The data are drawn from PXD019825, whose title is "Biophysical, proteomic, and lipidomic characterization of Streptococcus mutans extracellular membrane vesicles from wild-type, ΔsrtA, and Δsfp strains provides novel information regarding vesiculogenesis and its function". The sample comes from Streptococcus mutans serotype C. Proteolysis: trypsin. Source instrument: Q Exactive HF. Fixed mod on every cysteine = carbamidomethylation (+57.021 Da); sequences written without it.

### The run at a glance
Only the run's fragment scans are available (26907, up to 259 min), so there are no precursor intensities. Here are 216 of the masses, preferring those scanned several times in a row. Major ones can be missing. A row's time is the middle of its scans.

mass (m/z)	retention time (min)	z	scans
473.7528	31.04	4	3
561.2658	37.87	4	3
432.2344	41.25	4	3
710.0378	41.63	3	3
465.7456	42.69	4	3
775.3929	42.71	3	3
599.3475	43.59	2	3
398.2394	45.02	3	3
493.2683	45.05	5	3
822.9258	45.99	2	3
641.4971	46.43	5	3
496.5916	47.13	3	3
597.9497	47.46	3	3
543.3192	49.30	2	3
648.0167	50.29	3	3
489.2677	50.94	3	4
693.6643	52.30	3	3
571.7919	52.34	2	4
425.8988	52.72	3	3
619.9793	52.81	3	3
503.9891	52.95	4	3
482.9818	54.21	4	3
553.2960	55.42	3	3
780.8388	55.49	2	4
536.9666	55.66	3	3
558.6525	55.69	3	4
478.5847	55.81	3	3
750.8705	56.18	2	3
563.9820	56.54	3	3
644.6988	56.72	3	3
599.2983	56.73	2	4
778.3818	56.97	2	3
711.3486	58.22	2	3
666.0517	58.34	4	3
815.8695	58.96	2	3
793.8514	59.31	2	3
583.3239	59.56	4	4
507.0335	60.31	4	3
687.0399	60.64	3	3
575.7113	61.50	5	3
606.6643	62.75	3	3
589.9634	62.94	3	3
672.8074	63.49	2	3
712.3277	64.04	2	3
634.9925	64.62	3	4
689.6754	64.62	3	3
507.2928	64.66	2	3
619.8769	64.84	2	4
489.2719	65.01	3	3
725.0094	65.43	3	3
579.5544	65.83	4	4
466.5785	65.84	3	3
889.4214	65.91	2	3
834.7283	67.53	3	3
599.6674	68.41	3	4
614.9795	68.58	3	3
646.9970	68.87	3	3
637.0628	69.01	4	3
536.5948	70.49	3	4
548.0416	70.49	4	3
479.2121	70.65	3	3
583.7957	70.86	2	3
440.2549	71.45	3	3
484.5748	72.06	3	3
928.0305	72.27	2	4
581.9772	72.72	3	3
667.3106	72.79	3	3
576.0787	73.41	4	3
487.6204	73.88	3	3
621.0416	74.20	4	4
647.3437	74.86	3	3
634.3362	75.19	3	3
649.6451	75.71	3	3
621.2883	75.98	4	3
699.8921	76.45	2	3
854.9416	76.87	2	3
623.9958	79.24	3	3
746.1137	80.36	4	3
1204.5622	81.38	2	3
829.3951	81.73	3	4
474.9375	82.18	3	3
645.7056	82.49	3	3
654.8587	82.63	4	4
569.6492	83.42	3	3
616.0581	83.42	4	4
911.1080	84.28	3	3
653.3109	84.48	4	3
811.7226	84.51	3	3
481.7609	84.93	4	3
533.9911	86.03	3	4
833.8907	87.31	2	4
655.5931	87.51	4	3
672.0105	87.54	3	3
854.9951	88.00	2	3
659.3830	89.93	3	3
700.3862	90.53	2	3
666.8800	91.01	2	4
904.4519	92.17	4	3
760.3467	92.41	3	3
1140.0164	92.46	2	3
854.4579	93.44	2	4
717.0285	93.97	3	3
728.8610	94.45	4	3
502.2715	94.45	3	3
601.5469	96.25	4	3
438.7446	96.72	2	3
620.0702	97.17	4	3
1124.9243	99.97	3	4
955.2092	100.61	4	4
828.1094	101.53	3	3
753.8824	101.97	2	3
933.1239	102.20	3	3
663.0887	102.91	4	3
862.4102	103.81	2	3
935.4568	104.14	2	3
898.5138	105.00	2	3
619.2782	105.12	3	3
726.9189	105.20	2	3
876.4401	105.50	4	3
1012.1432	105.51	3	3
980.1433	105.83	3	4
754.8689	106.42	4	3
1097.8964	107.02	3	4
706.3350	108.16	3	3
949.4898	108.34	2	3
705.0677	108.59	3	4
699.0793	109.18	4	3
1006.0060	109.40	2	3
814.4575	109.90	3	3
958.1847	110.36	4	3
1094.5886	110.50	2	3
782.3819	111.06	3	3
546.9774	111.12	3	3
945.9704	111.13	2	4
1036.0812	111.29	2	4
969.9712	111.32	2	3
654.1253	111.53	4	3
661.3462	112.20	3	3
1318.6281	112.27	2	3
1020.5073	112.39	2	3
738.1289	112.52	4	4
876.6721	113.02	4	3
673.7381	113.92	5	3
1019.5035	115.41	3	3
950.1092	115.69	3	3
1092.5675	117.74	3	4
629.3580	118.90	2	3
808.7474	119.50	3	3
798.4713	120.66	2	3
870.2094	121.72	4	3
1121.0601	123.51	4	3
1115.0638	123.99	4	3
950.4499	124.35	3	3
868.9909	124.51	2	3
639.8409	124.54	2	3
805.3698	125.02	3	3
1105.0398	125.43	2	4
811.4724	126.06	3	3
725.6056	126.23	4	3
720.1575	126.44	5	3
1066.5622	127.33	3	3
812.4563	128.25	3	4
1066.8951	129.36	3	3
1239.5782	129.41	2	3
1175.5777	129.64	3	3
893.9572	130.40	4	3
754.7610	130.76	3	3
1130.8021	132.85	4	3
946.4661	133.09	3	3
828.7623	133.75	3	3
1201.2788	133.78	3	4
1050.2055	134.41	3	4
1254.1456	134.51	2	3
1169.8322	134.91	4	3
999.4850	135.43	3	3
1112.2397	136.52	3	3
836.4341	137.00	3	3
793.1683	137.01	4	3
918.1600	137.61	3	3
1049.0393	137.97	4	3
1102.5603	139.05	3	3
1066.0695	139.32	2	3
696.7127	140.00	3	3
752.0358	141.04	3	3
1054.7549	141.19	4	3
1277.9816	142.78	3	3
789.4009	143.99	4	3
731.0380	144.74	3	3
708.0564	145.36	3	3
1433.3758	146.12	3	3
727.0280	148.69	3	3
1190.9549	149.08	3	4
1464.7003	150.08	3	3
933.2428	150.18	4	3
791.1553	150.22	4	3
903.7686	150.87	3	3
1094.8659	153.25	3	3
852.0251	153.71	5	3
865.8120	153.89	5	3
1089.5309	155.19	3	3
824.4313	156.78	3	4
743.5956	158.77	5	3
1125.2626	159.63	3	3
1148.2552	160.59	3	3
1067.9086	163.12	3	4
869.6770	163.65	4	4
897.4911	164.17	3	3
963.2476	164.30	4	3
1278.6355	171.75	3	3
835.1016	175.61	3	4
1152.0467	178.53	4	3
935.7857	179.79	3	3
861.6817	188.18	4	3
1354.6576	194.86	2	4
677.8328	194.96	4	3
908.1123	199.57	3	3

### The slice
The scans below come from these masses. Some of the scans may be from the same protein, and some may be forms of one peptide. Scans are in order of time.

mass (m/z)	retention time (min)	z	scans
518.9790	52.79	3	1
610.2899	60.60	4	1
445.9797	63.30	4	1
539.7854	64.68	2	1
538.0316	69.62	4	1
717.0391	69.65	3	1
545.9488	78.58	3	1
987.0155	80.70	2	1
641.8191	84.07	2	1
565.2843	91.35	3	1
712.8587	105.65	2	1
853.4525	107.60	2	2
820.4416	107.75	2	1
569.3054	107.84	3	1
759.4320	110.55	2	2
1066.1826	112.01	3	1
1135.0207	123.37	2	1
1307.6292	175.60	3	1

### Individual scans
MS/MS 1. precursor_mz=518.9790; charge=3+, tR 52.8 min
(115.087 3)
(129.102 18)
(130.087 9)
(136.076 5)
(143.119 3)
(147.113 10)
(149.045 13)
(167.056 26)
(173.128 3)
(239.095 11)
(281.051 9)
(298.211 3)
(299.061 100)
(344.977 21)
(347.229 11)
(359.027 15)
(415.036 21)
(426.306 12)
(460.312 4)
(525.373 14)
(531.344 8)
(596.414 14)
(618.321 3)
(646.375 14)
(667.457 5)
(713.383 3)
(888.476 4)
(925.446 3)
Assigned peaks:
* 129.102 = y1-H2O
* 130.087 = y1-NH3
* 147.113 = y1
* 298.211 = int(ALI)
* 347.229 = y3
* 426.306 = b4
* 460.312 = y4
* 525.373 = b5
* 531.344 = y5
* 596.414 = b6
* 646.375 = y6
* 888.476 = y8
Candidate sequences:
1) KALIVAANQDALSLK - 99%

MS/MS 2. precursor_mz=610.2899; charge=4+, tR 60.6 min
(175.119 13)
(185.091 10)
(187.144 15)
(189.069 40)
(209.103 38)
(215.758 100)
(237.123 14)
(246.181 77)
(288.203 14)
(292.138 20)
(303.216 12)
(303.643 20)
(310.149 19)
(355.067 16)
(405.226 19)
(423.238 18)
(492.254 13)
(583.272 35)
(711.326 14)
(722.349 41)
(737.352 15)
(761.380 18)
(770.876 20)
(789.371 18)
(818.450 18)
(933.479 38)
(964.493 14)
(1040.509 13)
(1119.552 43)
Assigned peaks:
* 209.103 = b2
* 246.181 = y2
* 292.138 = b5 2+
* 310.149 = b3
* 405.226 = b4-H2O
* 423.238 = b4
* 583.272 = b5
* 711.326 = b6
* 818.450 = y7
* 933.479 = y8
* 1119.552 = y9
Candidate sequences:
1) AHTICQTDQTYWDSLKEDVK - 90%

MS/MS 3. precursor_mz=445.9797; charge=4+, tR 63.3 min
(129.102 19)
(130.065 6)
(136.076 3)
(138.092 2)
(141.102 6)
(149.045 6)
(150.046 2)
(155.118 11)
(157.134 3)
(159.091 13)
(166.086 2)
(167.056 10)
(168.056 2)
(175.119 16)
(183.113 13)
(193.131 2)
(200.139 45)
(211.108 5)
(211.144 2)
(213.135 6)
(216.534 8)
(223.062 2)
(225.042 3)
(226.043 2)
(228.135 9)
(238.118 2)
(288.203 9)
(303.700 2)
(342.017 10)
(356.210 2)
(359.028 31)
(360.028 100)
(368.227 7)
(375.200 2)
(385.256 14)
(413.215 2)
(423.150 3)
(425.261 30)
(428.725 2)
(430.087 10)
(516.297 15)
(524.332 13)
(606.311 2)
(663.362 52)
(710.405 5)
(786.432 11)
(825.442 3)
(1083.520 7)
Assigned peaks:
* 159.091 = W immonium
* 175.119 = y1
* 200.139 = a2
* 211.108 = b2-NH3
* 213.135 = y3 2+
* 228.135 = b2
* 288.203 = y2
* 413.215 = y6 2+
* 425.261 = y3
* 524.332 = y4
* 606.311 = y9 2+
* 710.405 = y5
* 825.442 = y6
* 1083.520 = y8
Candidate sequences:
1) NLNDLKEEDWVHIR - 99%
Further peaks fit a co-eluting peptide: NLFMPIR, charge 2, m/z 445.75; its peaks: b3 375.200, y3 385.256, y4 516.297, y5 663.362

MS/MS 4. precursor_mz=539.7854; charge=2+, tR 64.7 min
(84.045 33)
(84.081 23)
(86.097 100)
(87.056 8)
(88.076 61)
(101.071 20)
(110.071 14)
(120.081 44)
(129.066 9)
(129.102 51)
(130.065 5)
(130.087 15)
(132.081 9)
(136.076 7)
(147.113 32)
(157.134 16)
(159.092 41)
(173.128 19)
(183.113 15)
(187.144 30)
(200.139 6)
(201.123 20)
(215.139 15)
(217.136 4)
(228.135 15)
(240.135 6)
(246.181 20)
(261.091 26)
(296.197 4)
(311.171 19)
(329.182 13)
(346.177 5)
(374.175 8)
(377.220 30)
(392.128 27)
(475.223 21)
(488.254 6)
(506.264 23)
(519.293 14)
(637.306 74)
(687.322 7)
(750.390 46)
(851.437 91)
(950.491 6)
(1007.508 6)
Assigned peaks:
* 84.045 = E-H2O immonium
* 84.081 = K-NH3 immonium
* 86.097 = L/I immonium
* 101.071 = a2
* 129.066 = b2
* 129.102 = y1-H2O
* 130.087 = y1-NH3
* 147.113 = y1
* 173.128 = int(VT-CO)
* 183.113 = int(VT-H2O)
* 187.144 = int(TI-CO)
* 200.139 = a3
* 201.123 = int(VT)
* 215.139 = int(TI)
* 228.135 = b3
* 246.181 = y2
* 261.091 = int(ME)
* 311.171 = b4-H2O
* 329.182 = b4
* 346.177 = int(TIM)
* 374.175 = int(IME)
* 377.220 = y3
* 392.128 = int(MEM)
* 475.223 = int(TIME)
* 488.254 = y4-H2O
* 506.264 = y4
* 637.306 = y5
* 750.390 = y6
* 851.437 = y7
Candidate sequences:
1) AGVTIMEMVK - 99%

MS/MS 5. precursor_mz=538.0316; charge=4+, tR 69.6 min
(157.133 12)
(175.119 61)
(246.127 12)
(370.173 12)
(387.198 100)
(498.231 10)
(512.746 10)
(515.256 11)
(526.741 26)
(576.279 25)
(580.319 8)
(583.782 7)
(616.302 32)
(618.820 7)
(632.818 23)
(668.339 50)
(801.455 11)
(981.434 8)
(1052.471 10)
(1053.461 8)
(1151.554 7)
Assigned peaks:
* 175.119 = y1
* 370.173 = y3-NH3
* 387.198 = y3
* 498.231 = y4-NH3
* 515.256 = y4
* 526.741 = b9 2+
* 576.279 = b10 2+
* 616.302 = y5
* 632.818 = b11 2+
* 668.339 = b12 2+
* 1052.471 = b9
* 1151.554 = b10
Candidate sequences:
1) GLLEDSHYHVLAVVTQPDR - 90%

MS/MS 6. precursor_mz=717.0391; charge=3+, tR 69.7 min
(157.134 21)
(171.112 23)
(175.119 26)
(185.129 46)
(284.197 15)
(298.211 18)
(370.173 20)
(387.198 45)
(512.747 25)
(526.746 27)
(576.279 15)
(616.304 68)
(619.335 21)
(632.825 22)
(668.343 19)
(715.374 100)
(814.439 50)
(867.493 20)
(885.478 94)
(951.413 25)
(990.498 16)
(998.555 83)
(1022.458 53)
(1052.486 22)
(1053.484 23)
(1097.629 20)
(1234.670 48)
The same neutral mass as scan 5, at another charge and at about the same time. Recurring here: that scan's b9, b9 2+, b10 2+, b11 2+, b12 2+, y1, y3 and y5.
Assigned peaks:
* 157.134 = int(LA-CO)
* 171.112 = b2
* 175.119 = y1
* 185.129 = int(LA)
* 284.197 = b3
* 370.173 = y3-NH3
* 387.198 = y3
* 526.746 = b9 2+
* 576.279 = b10 2+
* 616.304 = y5
* 632.825 = b11 2+
* 668.343 = b12 2+
* 715.374 = y6
* 814.439 = y7
* 885.478 = y8
* 998.555 = y9
* 1052.486 = b9
* 1053.484 = b9 isotope
* 1097.629 = y10
Candidate sequences:
1) GLLEDSHYHVLAVVTQPDR - 99%

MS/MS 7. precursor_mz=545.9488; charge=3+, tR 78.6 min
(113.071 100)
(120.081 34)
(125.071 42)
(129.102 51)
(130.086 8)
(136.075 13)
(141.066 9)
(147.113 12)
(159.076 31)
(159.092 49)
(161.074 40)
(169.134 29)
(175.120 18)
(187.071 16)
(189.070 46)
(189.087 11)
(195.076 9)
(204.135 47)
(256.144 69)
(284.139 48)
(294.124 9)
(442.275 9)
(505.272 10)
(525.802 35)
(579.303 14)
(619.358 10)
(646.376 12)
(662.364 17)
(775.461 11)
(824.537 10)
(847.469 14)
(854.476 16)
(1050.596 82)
Assigned peaks:
* 129.102 = y1-H2O
* 130.086 = y1-NH3
* 147.113 = y1
* 159.092 = W immonium
* 161.074 = a2
* 189.070 = b2
* 204.135 = y2
* 525.802 = y10 2+
* 619.358 = int(PVAHTL)
* 646.376 = y6
* 854.476 = y8
* 1050.596 = y10
Candidate sequences:
1) GMNPWPVAHTLLDGK - 90%

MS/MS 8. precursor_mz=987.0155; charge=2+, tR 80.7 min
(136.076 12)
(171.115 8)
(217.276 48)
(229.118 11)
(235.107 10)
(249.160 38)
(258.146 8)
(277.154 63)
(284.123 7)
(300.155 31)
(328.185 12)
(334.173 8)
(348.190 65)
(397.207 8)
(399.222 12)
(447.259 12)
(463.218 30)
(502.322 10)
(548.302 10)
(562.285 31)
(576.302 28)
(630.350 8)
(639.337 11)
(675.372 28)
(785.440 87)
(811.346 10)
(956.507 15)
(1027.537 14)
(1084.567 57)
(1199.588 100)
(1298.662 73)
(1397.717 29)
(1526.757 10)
Assigned peaks:
* 136.076 = Y immonium
* 229.118 = int(VE)
* 235.107 = int(YA)
* 249.160 = a2
* 258.146 = y2-H2O
* 277.154 = b2
* 284.123 = int(PGE)
* 300.155 = int(AVE)
* 328.185 = int(VEV)
* 334.173 = int(YAV)
* 348.190 = b3
* 397.207 = int(PGEI)
* 399.222 = int(AVEV)
* 447.259 = b4
* 463.218 = int(YAVE)
* 502.322 = y4
* 576.302 = b5
* 639.337 = int(PGEIIE)
* 675.372 = b6
* 785.440 = y7
* 956.507 = y9
* 1027.537 = y10
* 1084.567 = y11
* 1199.588 = y12
* 1298.662 = y13
* 1397.717 = y14
* 1526.757 = y15
Candidate sequences:
1) IYAVEVVN(+0.98)GAGNPGEIIEK - 99%

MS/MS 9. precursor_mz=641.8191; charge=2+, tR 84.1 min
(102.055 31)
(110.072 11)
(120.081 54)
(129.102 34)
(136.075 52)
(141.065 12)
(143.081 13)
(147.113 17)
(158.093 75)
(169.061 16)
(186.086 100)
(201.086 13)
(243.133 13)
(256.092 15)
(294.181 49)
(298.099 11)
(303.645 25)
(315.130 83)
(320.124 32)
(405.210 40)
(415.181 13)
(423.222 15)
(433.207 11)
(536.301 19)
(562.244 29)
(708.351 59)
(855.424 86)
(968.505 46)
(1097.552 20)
Assigned peaks:
* 102.055 = E immonium
* 120.081 = F immonium
* 129.102 = y1-H2O
* 147.113 = y1
* 158.093 = a2
* 169.061 = b2-NH3
* 186.086 = b2
* 201.086 = int(AE)
* 243.133 = int(EI)
* 294.181 = y2
* 298.099 = b3-NH3
* 315.130 = b3
* 320.124 = int(FGD)
* 405.210 = y3-H2O
* 415.181 = int(GDIE)
* 423.222 = y3
* 433.207 = int(IFGD)
* 536.301 = y4
* 708.351 = y6
* 855.424 = y7
* 968.505 = y8
* 1097.552 = y9
Candidate sequences:
1) NAEIFGDIEFK - 99%

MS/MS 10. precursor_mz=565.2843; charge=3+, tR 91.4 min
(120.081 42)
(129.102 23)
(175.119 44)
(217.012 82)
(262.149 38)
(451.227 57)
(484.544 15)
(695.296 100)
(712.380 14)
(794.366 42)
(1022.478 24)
Assigned peaks:
* 120.081 = F immonium
* 175.119 = y1
* 451.227 = y3
* 695.296 = y5
* 794.366 = y6
* 1022.478 = y8
Candidate sequences:
1) GTSNALKDLVEDFER - 90%

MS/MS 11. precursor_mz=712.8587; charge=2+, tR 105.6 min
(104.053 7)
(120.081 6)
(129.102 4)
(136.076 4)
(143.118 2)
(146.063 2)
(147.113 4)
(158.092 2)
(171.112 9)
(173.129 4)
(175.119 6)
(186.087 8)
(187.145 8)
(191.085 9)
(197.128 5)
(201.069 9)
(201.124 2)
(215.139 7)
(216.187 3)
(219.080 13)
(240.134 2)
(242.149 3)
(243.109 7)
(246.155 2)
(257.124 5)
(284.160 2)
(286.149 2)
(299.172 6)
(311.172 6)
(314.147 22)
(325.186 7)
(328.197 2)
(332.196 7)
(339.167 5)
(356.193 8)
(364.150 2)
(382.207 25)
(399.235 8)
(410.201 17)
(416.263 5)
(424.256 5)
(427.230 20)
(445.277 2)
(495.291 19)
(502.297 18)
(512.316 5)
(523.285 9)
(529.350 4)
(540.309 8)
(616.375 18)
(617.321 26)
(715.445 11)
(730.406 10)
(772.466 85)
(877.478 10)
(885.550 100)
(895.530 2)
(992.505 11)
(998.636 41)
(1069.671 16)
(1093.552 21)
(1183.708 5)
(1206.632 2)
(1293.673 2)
Assigned peaks:
* 104.053 = M immonium
* 120.081 = F immonium
* 129.102 = y1-H2O
* 147.113 = y1
* 191.085 = a2
* 201.069 = b2-H2O
* 219.080 = b2
* 299.172 = int(LGQ)
* 332.196 = y3
* 356.193 = int(GLGQ)
* 364.150 = int(TDF)
* 445.277 = y4
* 502.297 = y5
* 617.321 = y6
* 730.406 = y7
* 877.478 = y8
* 992.505 = y9
* 1093.552 = y10
* 1206.632 = y11
* 1293.673 = y12
Candidate sequences:
1) MSITDFLN(+0.98)GLGQK - 99%

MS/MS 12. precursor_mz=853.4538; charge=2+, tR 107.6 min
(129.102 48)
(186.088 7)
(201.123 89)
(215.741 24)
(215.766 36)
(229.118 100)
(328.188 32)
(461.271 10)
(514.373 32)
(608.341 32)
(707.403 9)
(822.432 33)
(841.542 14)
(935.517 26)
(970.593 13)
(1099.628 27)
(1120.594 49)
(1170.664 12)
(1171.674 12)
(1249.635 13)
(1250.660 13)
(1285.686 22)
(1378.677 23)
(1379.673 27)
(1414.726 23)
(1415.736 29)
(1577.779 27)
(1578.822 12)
Assigned peaks:
* 514.373 = y4
* 841.542 = y7
* 970.593 = y8
* 1099.628 = y9
* 1170.664 = y10
* 1171.674 = y10 isotope
* 1285.686 = y11
* 1414.726 = y12
* 1415.736 = y12 isotope
* 1577.779 = y13
Candidate sequences:
1) KYEDAEEIVDLLIR - 99%

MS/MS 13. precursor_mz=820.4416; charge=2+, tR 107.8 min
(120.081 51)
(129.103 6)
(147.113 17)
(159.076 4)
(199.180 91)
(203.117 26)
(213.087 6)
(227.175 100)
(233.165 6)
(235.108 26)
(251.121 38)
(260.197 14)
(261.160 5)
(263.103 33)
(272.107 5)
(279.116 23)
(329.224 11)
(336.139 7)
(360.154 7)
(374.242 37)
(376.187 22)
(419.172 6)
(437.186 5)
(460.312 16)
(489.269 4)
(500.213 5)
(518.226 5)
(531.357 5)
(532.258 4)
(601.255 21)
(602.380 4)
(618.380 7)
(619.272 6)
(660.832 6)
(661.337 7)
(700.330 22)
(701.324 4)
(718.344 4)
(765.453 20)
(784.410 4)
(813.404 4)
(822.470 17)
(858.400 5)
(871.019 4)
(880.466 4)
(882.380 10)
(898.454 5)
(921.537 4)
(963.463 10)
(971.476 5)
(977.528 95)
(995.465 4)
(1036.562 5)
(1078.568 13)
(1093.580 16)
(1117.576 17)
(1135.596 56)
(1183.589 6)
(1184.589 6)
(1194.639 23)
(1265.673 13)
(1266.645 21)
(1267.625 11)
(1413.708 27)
Assigned peaks:
* 120.081 = F immonium
* 129.103 = y1-H2O
* 147.113 = y1
* 159.076 = int(GT)
* 199.180 = a2
* 213.087 = int(PD)
* 227.175 = b2
* 233.165 = int(IF-CO)
* 235.108 = int(FS)
* 251.121 = int(FM-CO)
* 260.197 = y2
* 261.160 = int(IF)
* 263.103 = int(DF)
* 279.116 = int(FM)
* 336.139 = int(FMG)
* 360.154 = int(PDF)
* 374.242 = b3
* 437.186 = int(FMGT)
* 460.312 = y4
* 489.269 = y9 2+
* 518.226 = int(PDFSA)
* 531.357 = y5
* 618.380 = y6
* 619.272 = int(PDFSAT)
* 765.453 = y7
* 880.466 = y8
* 977.528 = y9
* 1078.568 = y10
* 1117.576 = y11-H2O
* 1135.596 = y11
* 1266.645 = y12
* 1413.708 = y13
Candidate sequences:
1) LIFMGTPDFSATVLK - 99%

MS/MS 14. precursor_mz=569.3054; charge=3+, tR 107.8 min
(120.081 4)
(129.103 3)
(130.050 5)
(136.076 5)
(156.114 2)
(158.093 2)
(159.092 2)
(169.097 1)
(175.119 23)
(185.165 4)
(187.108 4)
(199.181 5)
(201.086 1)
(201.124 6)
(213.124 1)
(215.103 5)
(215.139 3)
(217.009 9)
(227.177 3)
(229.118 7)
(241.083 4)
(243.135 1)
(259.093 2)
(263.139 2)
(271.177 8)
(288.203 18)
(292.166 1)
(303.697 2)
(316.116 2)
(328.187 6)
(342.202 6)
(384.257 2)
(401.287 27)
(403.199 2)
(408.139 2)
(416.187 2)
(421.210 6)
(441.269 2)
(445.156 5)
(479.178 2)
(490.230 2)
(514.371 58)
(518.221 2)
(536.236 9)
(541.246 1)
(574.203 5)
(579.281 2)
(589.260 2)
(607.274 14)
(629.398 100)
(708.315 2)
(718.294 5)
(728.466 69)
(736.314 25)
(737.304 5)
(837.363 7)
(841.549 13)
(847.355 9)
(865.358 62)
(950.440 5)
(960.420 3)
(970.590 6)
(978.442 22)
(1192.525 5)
The same neutral mass as scan 12, in a different charge state and at about the same time. Shared peaks include scan 12's y4, y7 and y8.
Assigned peaks:
* 136.076 = Y immonium
* 158.093 = y1-NH3
* 175.119 = y1
* 187.108 = int(VD-CO)
* 199.181 = int(LL-CO)
* 201.086 = int(AE)
* 201.124 = int(DL-CO)
* 215.103 = int(VD)
* 215.139 = int(EI-CO)
* 227.177 = int(LL)
* 229.118 = int(DL)
* 241.083 = int(EE-H2O)
* 243.135 = int(EI)
* 259.093 = int(EE)
* 271.177 = y2-NH3
* 288.203 = y2
* 292.166 = b2
* 316.116 = int(EDA)
* 328.187 = int(IVD)
* 342.202 = int(EIV)
* 384.257 = y3-NH3
* 401.287 = y3
* 403.199 = b3-H2O
* 408.139 = int(YED)
* 421.210 = b3
* 441.269 = int(IVDL)
* 445.156 = int(EDAE)
* 479.178 = int(YEDA)
* 514.371 = y4
* 518.221 = b4-H2O
* 536.236 = b4
* 579.281 = a5
* 589.260 = b5-H2O
* 607.274 = b5
* 629.398 = y5
* 708.315 = a6
* 728.466 = y6
* 736.314 = b6
* 837.363 = a7
* 841.549 = y7
* 847.355 = b7-H2O
* 865.358 = b7
* 950.440 = a8
* 970.590 = y8
* 978.442 = b8
Candidate sequences:
1) KYEDAEEIVDLLIR - 99%

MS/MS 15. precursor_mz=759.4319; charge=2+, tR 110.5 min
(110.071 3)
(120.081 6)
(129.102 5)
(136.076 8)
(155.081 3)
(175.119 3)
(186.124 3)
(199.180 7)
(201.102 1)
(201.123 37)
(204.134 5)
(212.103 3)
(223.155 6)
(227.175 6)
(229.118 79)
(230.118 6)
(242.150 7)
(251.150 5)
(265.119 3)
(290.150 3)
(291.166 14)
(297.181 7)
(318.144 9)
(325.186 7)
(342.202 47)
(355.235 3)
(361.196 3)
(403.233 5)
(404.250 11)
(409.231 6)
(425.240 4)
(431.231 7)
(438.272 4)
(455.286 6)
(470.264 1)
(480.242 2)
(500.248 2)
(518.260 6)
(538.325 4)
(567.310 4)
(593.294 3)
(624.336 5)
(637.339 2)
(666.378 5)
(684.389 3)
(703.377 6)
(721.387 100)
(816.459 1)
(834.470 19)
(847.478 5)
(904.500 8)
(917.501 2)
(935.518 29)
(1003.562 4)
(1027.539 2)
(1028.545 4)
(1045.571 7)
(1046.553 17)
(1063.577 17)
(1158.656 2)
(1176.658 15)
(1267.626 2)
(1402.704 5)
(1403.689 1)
Assigned peaks:
* 129.102 = y1-H2O
* 136.076 = Y immonium
* 155.081 = int(PG)
* 186.124 = y2-H2O
* 199.180 = int(LL-CO)
* 201.123 = a2
* 204.134 = y2
* 227.175 = int(LL)
* 229.118 = b2
* 242.150 = int(LQ)
* 291.166 = y3
* 318.144 = int(PGY)
* 342.202 = b3
* 355.235 = int(LLQ)
* 361.196 = y7 2+
* 404.250 = y4
* 431.231 = int(LPGY)
* 455.286 = b4
* 518.260 = int(PGYLS)
* 567.310 = y5
* 624.336 = y6
* 666.378 = b6-H2O
* 684.389 = b6
* 703.377 = y7-H2O
* 721.387 = y7
* 816.459 = y8-H2O
* 834.470 = y8
* 917.501 = y9-H2O
* 935.518 = y9
* 1045.571 = y10-H2O
* 1046.553 = y10-NH3
* 1063.577 = y10
* 1158.656 = y11-H2O
* 1176.658 = y11
Candidate sequences:
1) DLLLQTLPGYLSGK - 99%
Further peaks fit a co-eluting peptide: YEQDEEFMSLVGPLIDHPR, charge 3, m/z 759.03; its peaks: y1 175.119, y3 409.231, y5 637.339, y7 847.478, y8 904.500, y9 1003.562

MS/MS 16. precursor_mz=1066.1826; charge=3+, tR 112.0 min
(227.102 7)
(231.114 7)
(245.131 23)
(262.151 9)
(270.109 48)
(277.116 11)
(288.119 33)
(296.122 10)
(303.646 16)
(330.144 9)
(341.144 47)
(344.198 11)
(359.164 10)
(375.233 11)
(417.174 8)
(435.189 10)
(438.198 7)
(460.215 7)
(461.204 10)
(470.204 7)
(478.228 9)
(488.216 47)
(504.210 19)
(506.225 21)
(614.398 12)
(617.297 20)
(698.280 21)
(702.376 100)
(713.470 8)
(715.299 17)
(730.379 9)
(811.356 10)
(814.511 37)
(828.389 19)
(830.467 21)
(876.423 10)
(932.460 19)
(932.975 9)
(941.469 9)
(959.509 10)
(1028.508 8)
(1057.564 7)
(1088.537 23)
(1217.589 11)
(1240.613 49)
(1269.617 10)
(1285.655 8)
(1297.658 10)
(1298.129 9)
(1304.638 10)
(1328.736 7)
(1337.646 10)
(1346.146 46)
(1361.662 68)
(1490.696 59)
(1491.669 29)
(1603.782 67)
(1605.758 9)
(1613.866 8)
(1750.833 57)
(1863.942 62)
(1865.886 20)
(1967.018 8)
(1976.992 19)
Assigned peaks:
* 227.102 = int(PE)
* 262.151 = y2
* 270.109 = b3-H2O
* 277.116 = int(EF)
* 288.119 = b3
* 341.144 = int(NPE)
* 375.233 = y3
* 417.174 = b4-H2O
* 435.189 = b4
* 438.198 = int(PNPE)
* 478.228 = a5
* 488.216 = b5-H2O
* 504.210 = int(PENY)
* 506.225 = b5
* 617.297 = int(PENYI)
* 702.376 = y6
* 715.299 = int(PNPENY)
* 730.379 = int(PENYIL)
* 830.467 = y7
* 932.460 = y16 2+
* 959.509 = y8
* 1088.537 = y9
* 1217.589 = y10
* 1240.613 = y21 2+
* 1297.658 = y22 2+
* 1304.638 = y11
* 1337.646 = y23-NH3 2+
* 1346.146 = y23 2+
* 1361.662 = y12
* 1490.696 = y13
* 1603.782 = y14
* 1750.833 = y15
* 1863.942 = y16
* 1976.992 = y17
Candidate sequences:
1) GTEFAPNPENYILFLEGSEEEKPTEISR - 99%

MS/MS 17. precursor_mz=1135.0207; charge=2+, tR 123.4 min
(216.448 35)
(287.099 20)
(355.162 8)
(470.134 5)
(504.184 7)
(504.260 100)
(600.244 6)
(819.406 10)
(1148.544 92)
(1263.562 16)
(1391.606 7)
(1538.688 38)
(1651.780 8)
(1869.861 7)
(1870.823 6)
Assigned peaks:
* 287.099 = b3
* 504.260 = y4
* 600.244 = b6-H2O
* 819.406 = y7
* 1148.544 = y10
* 1263.562 = y11
* 1391.606 = y12
* 1538.688 = y13
* 1651.780 = y14
* 1869.861 = y16
Candidate sequences:
1) GNDISMIFQDPMTSLDPTMR - 90%

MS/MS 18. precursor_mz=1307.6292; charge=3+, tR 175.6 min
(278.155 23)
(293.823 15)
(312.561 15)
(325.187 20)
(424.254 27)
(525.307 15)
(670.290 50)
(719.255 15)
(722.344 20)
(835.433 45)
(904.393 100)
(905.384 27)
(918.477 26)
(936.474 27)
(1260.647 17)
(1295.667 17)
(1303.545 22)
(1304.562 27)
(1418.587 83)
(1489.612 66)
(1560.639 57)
Assigned peaks:
* 278.155 = y2
* 325.187 = int(PIN)
* 424.254 = int(PINV)
* 670.290 = y5
* 722.344 = b7
* 835.433 = b8
* 904.393 = y7
* 918.477 = b9-H2O
* 936.474 = b9
* 1260.647 = b12
* 1303.545 = y11
* 1418.587 = y12
* 1489.612 = y13
* 1560.639 = y14
Candidate sequences:
1) VGASMYLLTPINVIVDAEEMTLAAN(+0.98)GQDVSFNYDMK - 90%

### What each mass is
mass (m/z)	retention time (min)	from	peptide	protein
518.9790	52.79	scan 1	KALIVAANQDALSLK	fmt
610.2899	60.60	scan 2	AHTICQTDQTYWDSLKEDVK	uvrC
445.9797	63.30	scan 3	NLNDLKEEDWVHIR	oppD
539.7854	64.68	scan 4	AGVTIMEMVK	fmt
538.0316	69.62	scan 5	GLLEDSHYHVLAVVTQPDR	fmt
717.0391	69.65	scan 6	GLLEDSHYHVLAVVTQPDR	fmt
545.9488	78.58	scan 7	GMNPWPVAHTLLDGK	fmt
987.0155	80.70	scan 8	IYAVEVVN(+0.98)GAGNPGEIIEK	fmt
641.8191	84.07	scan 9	NAEIFGDIEFK	oppD
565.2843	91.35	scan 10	GTSNALKDLVEDFER	ORF2
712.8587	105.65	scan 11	MSITDFLN(+0.98)GLGQK	fmt
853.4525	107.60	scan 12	KYEDAEEIVDLLIR	sepF
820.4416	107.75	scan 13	LIFMGTPDFSATVLK	fmt
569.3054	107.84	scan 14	KYEDAEEIVDLLIR	sepF
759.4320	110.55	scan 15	DLLLQTLPGYLSGK	fmt
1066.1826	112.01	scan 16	GTEFAPNPENYILFLEGSEEEKPTEISR	LD-carboxypeptidase (A0AAX1K178)
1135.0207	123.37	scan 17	GNDISMIFQDPMTSLDPTMR	oppD
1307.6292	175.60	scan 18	VGASMYLLTPINVIVDAEEMTLAAN(+0.98)GQDVSFNYDMK	sepF

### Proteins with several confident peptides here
- Scans 1, 4, 5, 6, 7, 8, 11, 13 and 15: 8 peptides of Methionyl-tRNA formyltransferase (fmt, Q8DVK4). These scans cover residues 4-37, 132-141, 175-188, 227-241, 245-263, 266-280 and 290-302 of its 311 residues.
- Scans 3, 9 and 17: 3 peptides of Oligopeptide ABC transporter, ATP-binding protein OppD (oppD, Q8DW22). These scans cover residues 63-73 and 76-109 of its 350 residues.
- Scans 12, 14 and 18: 2 peptides of Cell division protein SepF (sepF, Q8DVD7). These scans cover residues 104-117 and 154-189 of its 191 residues.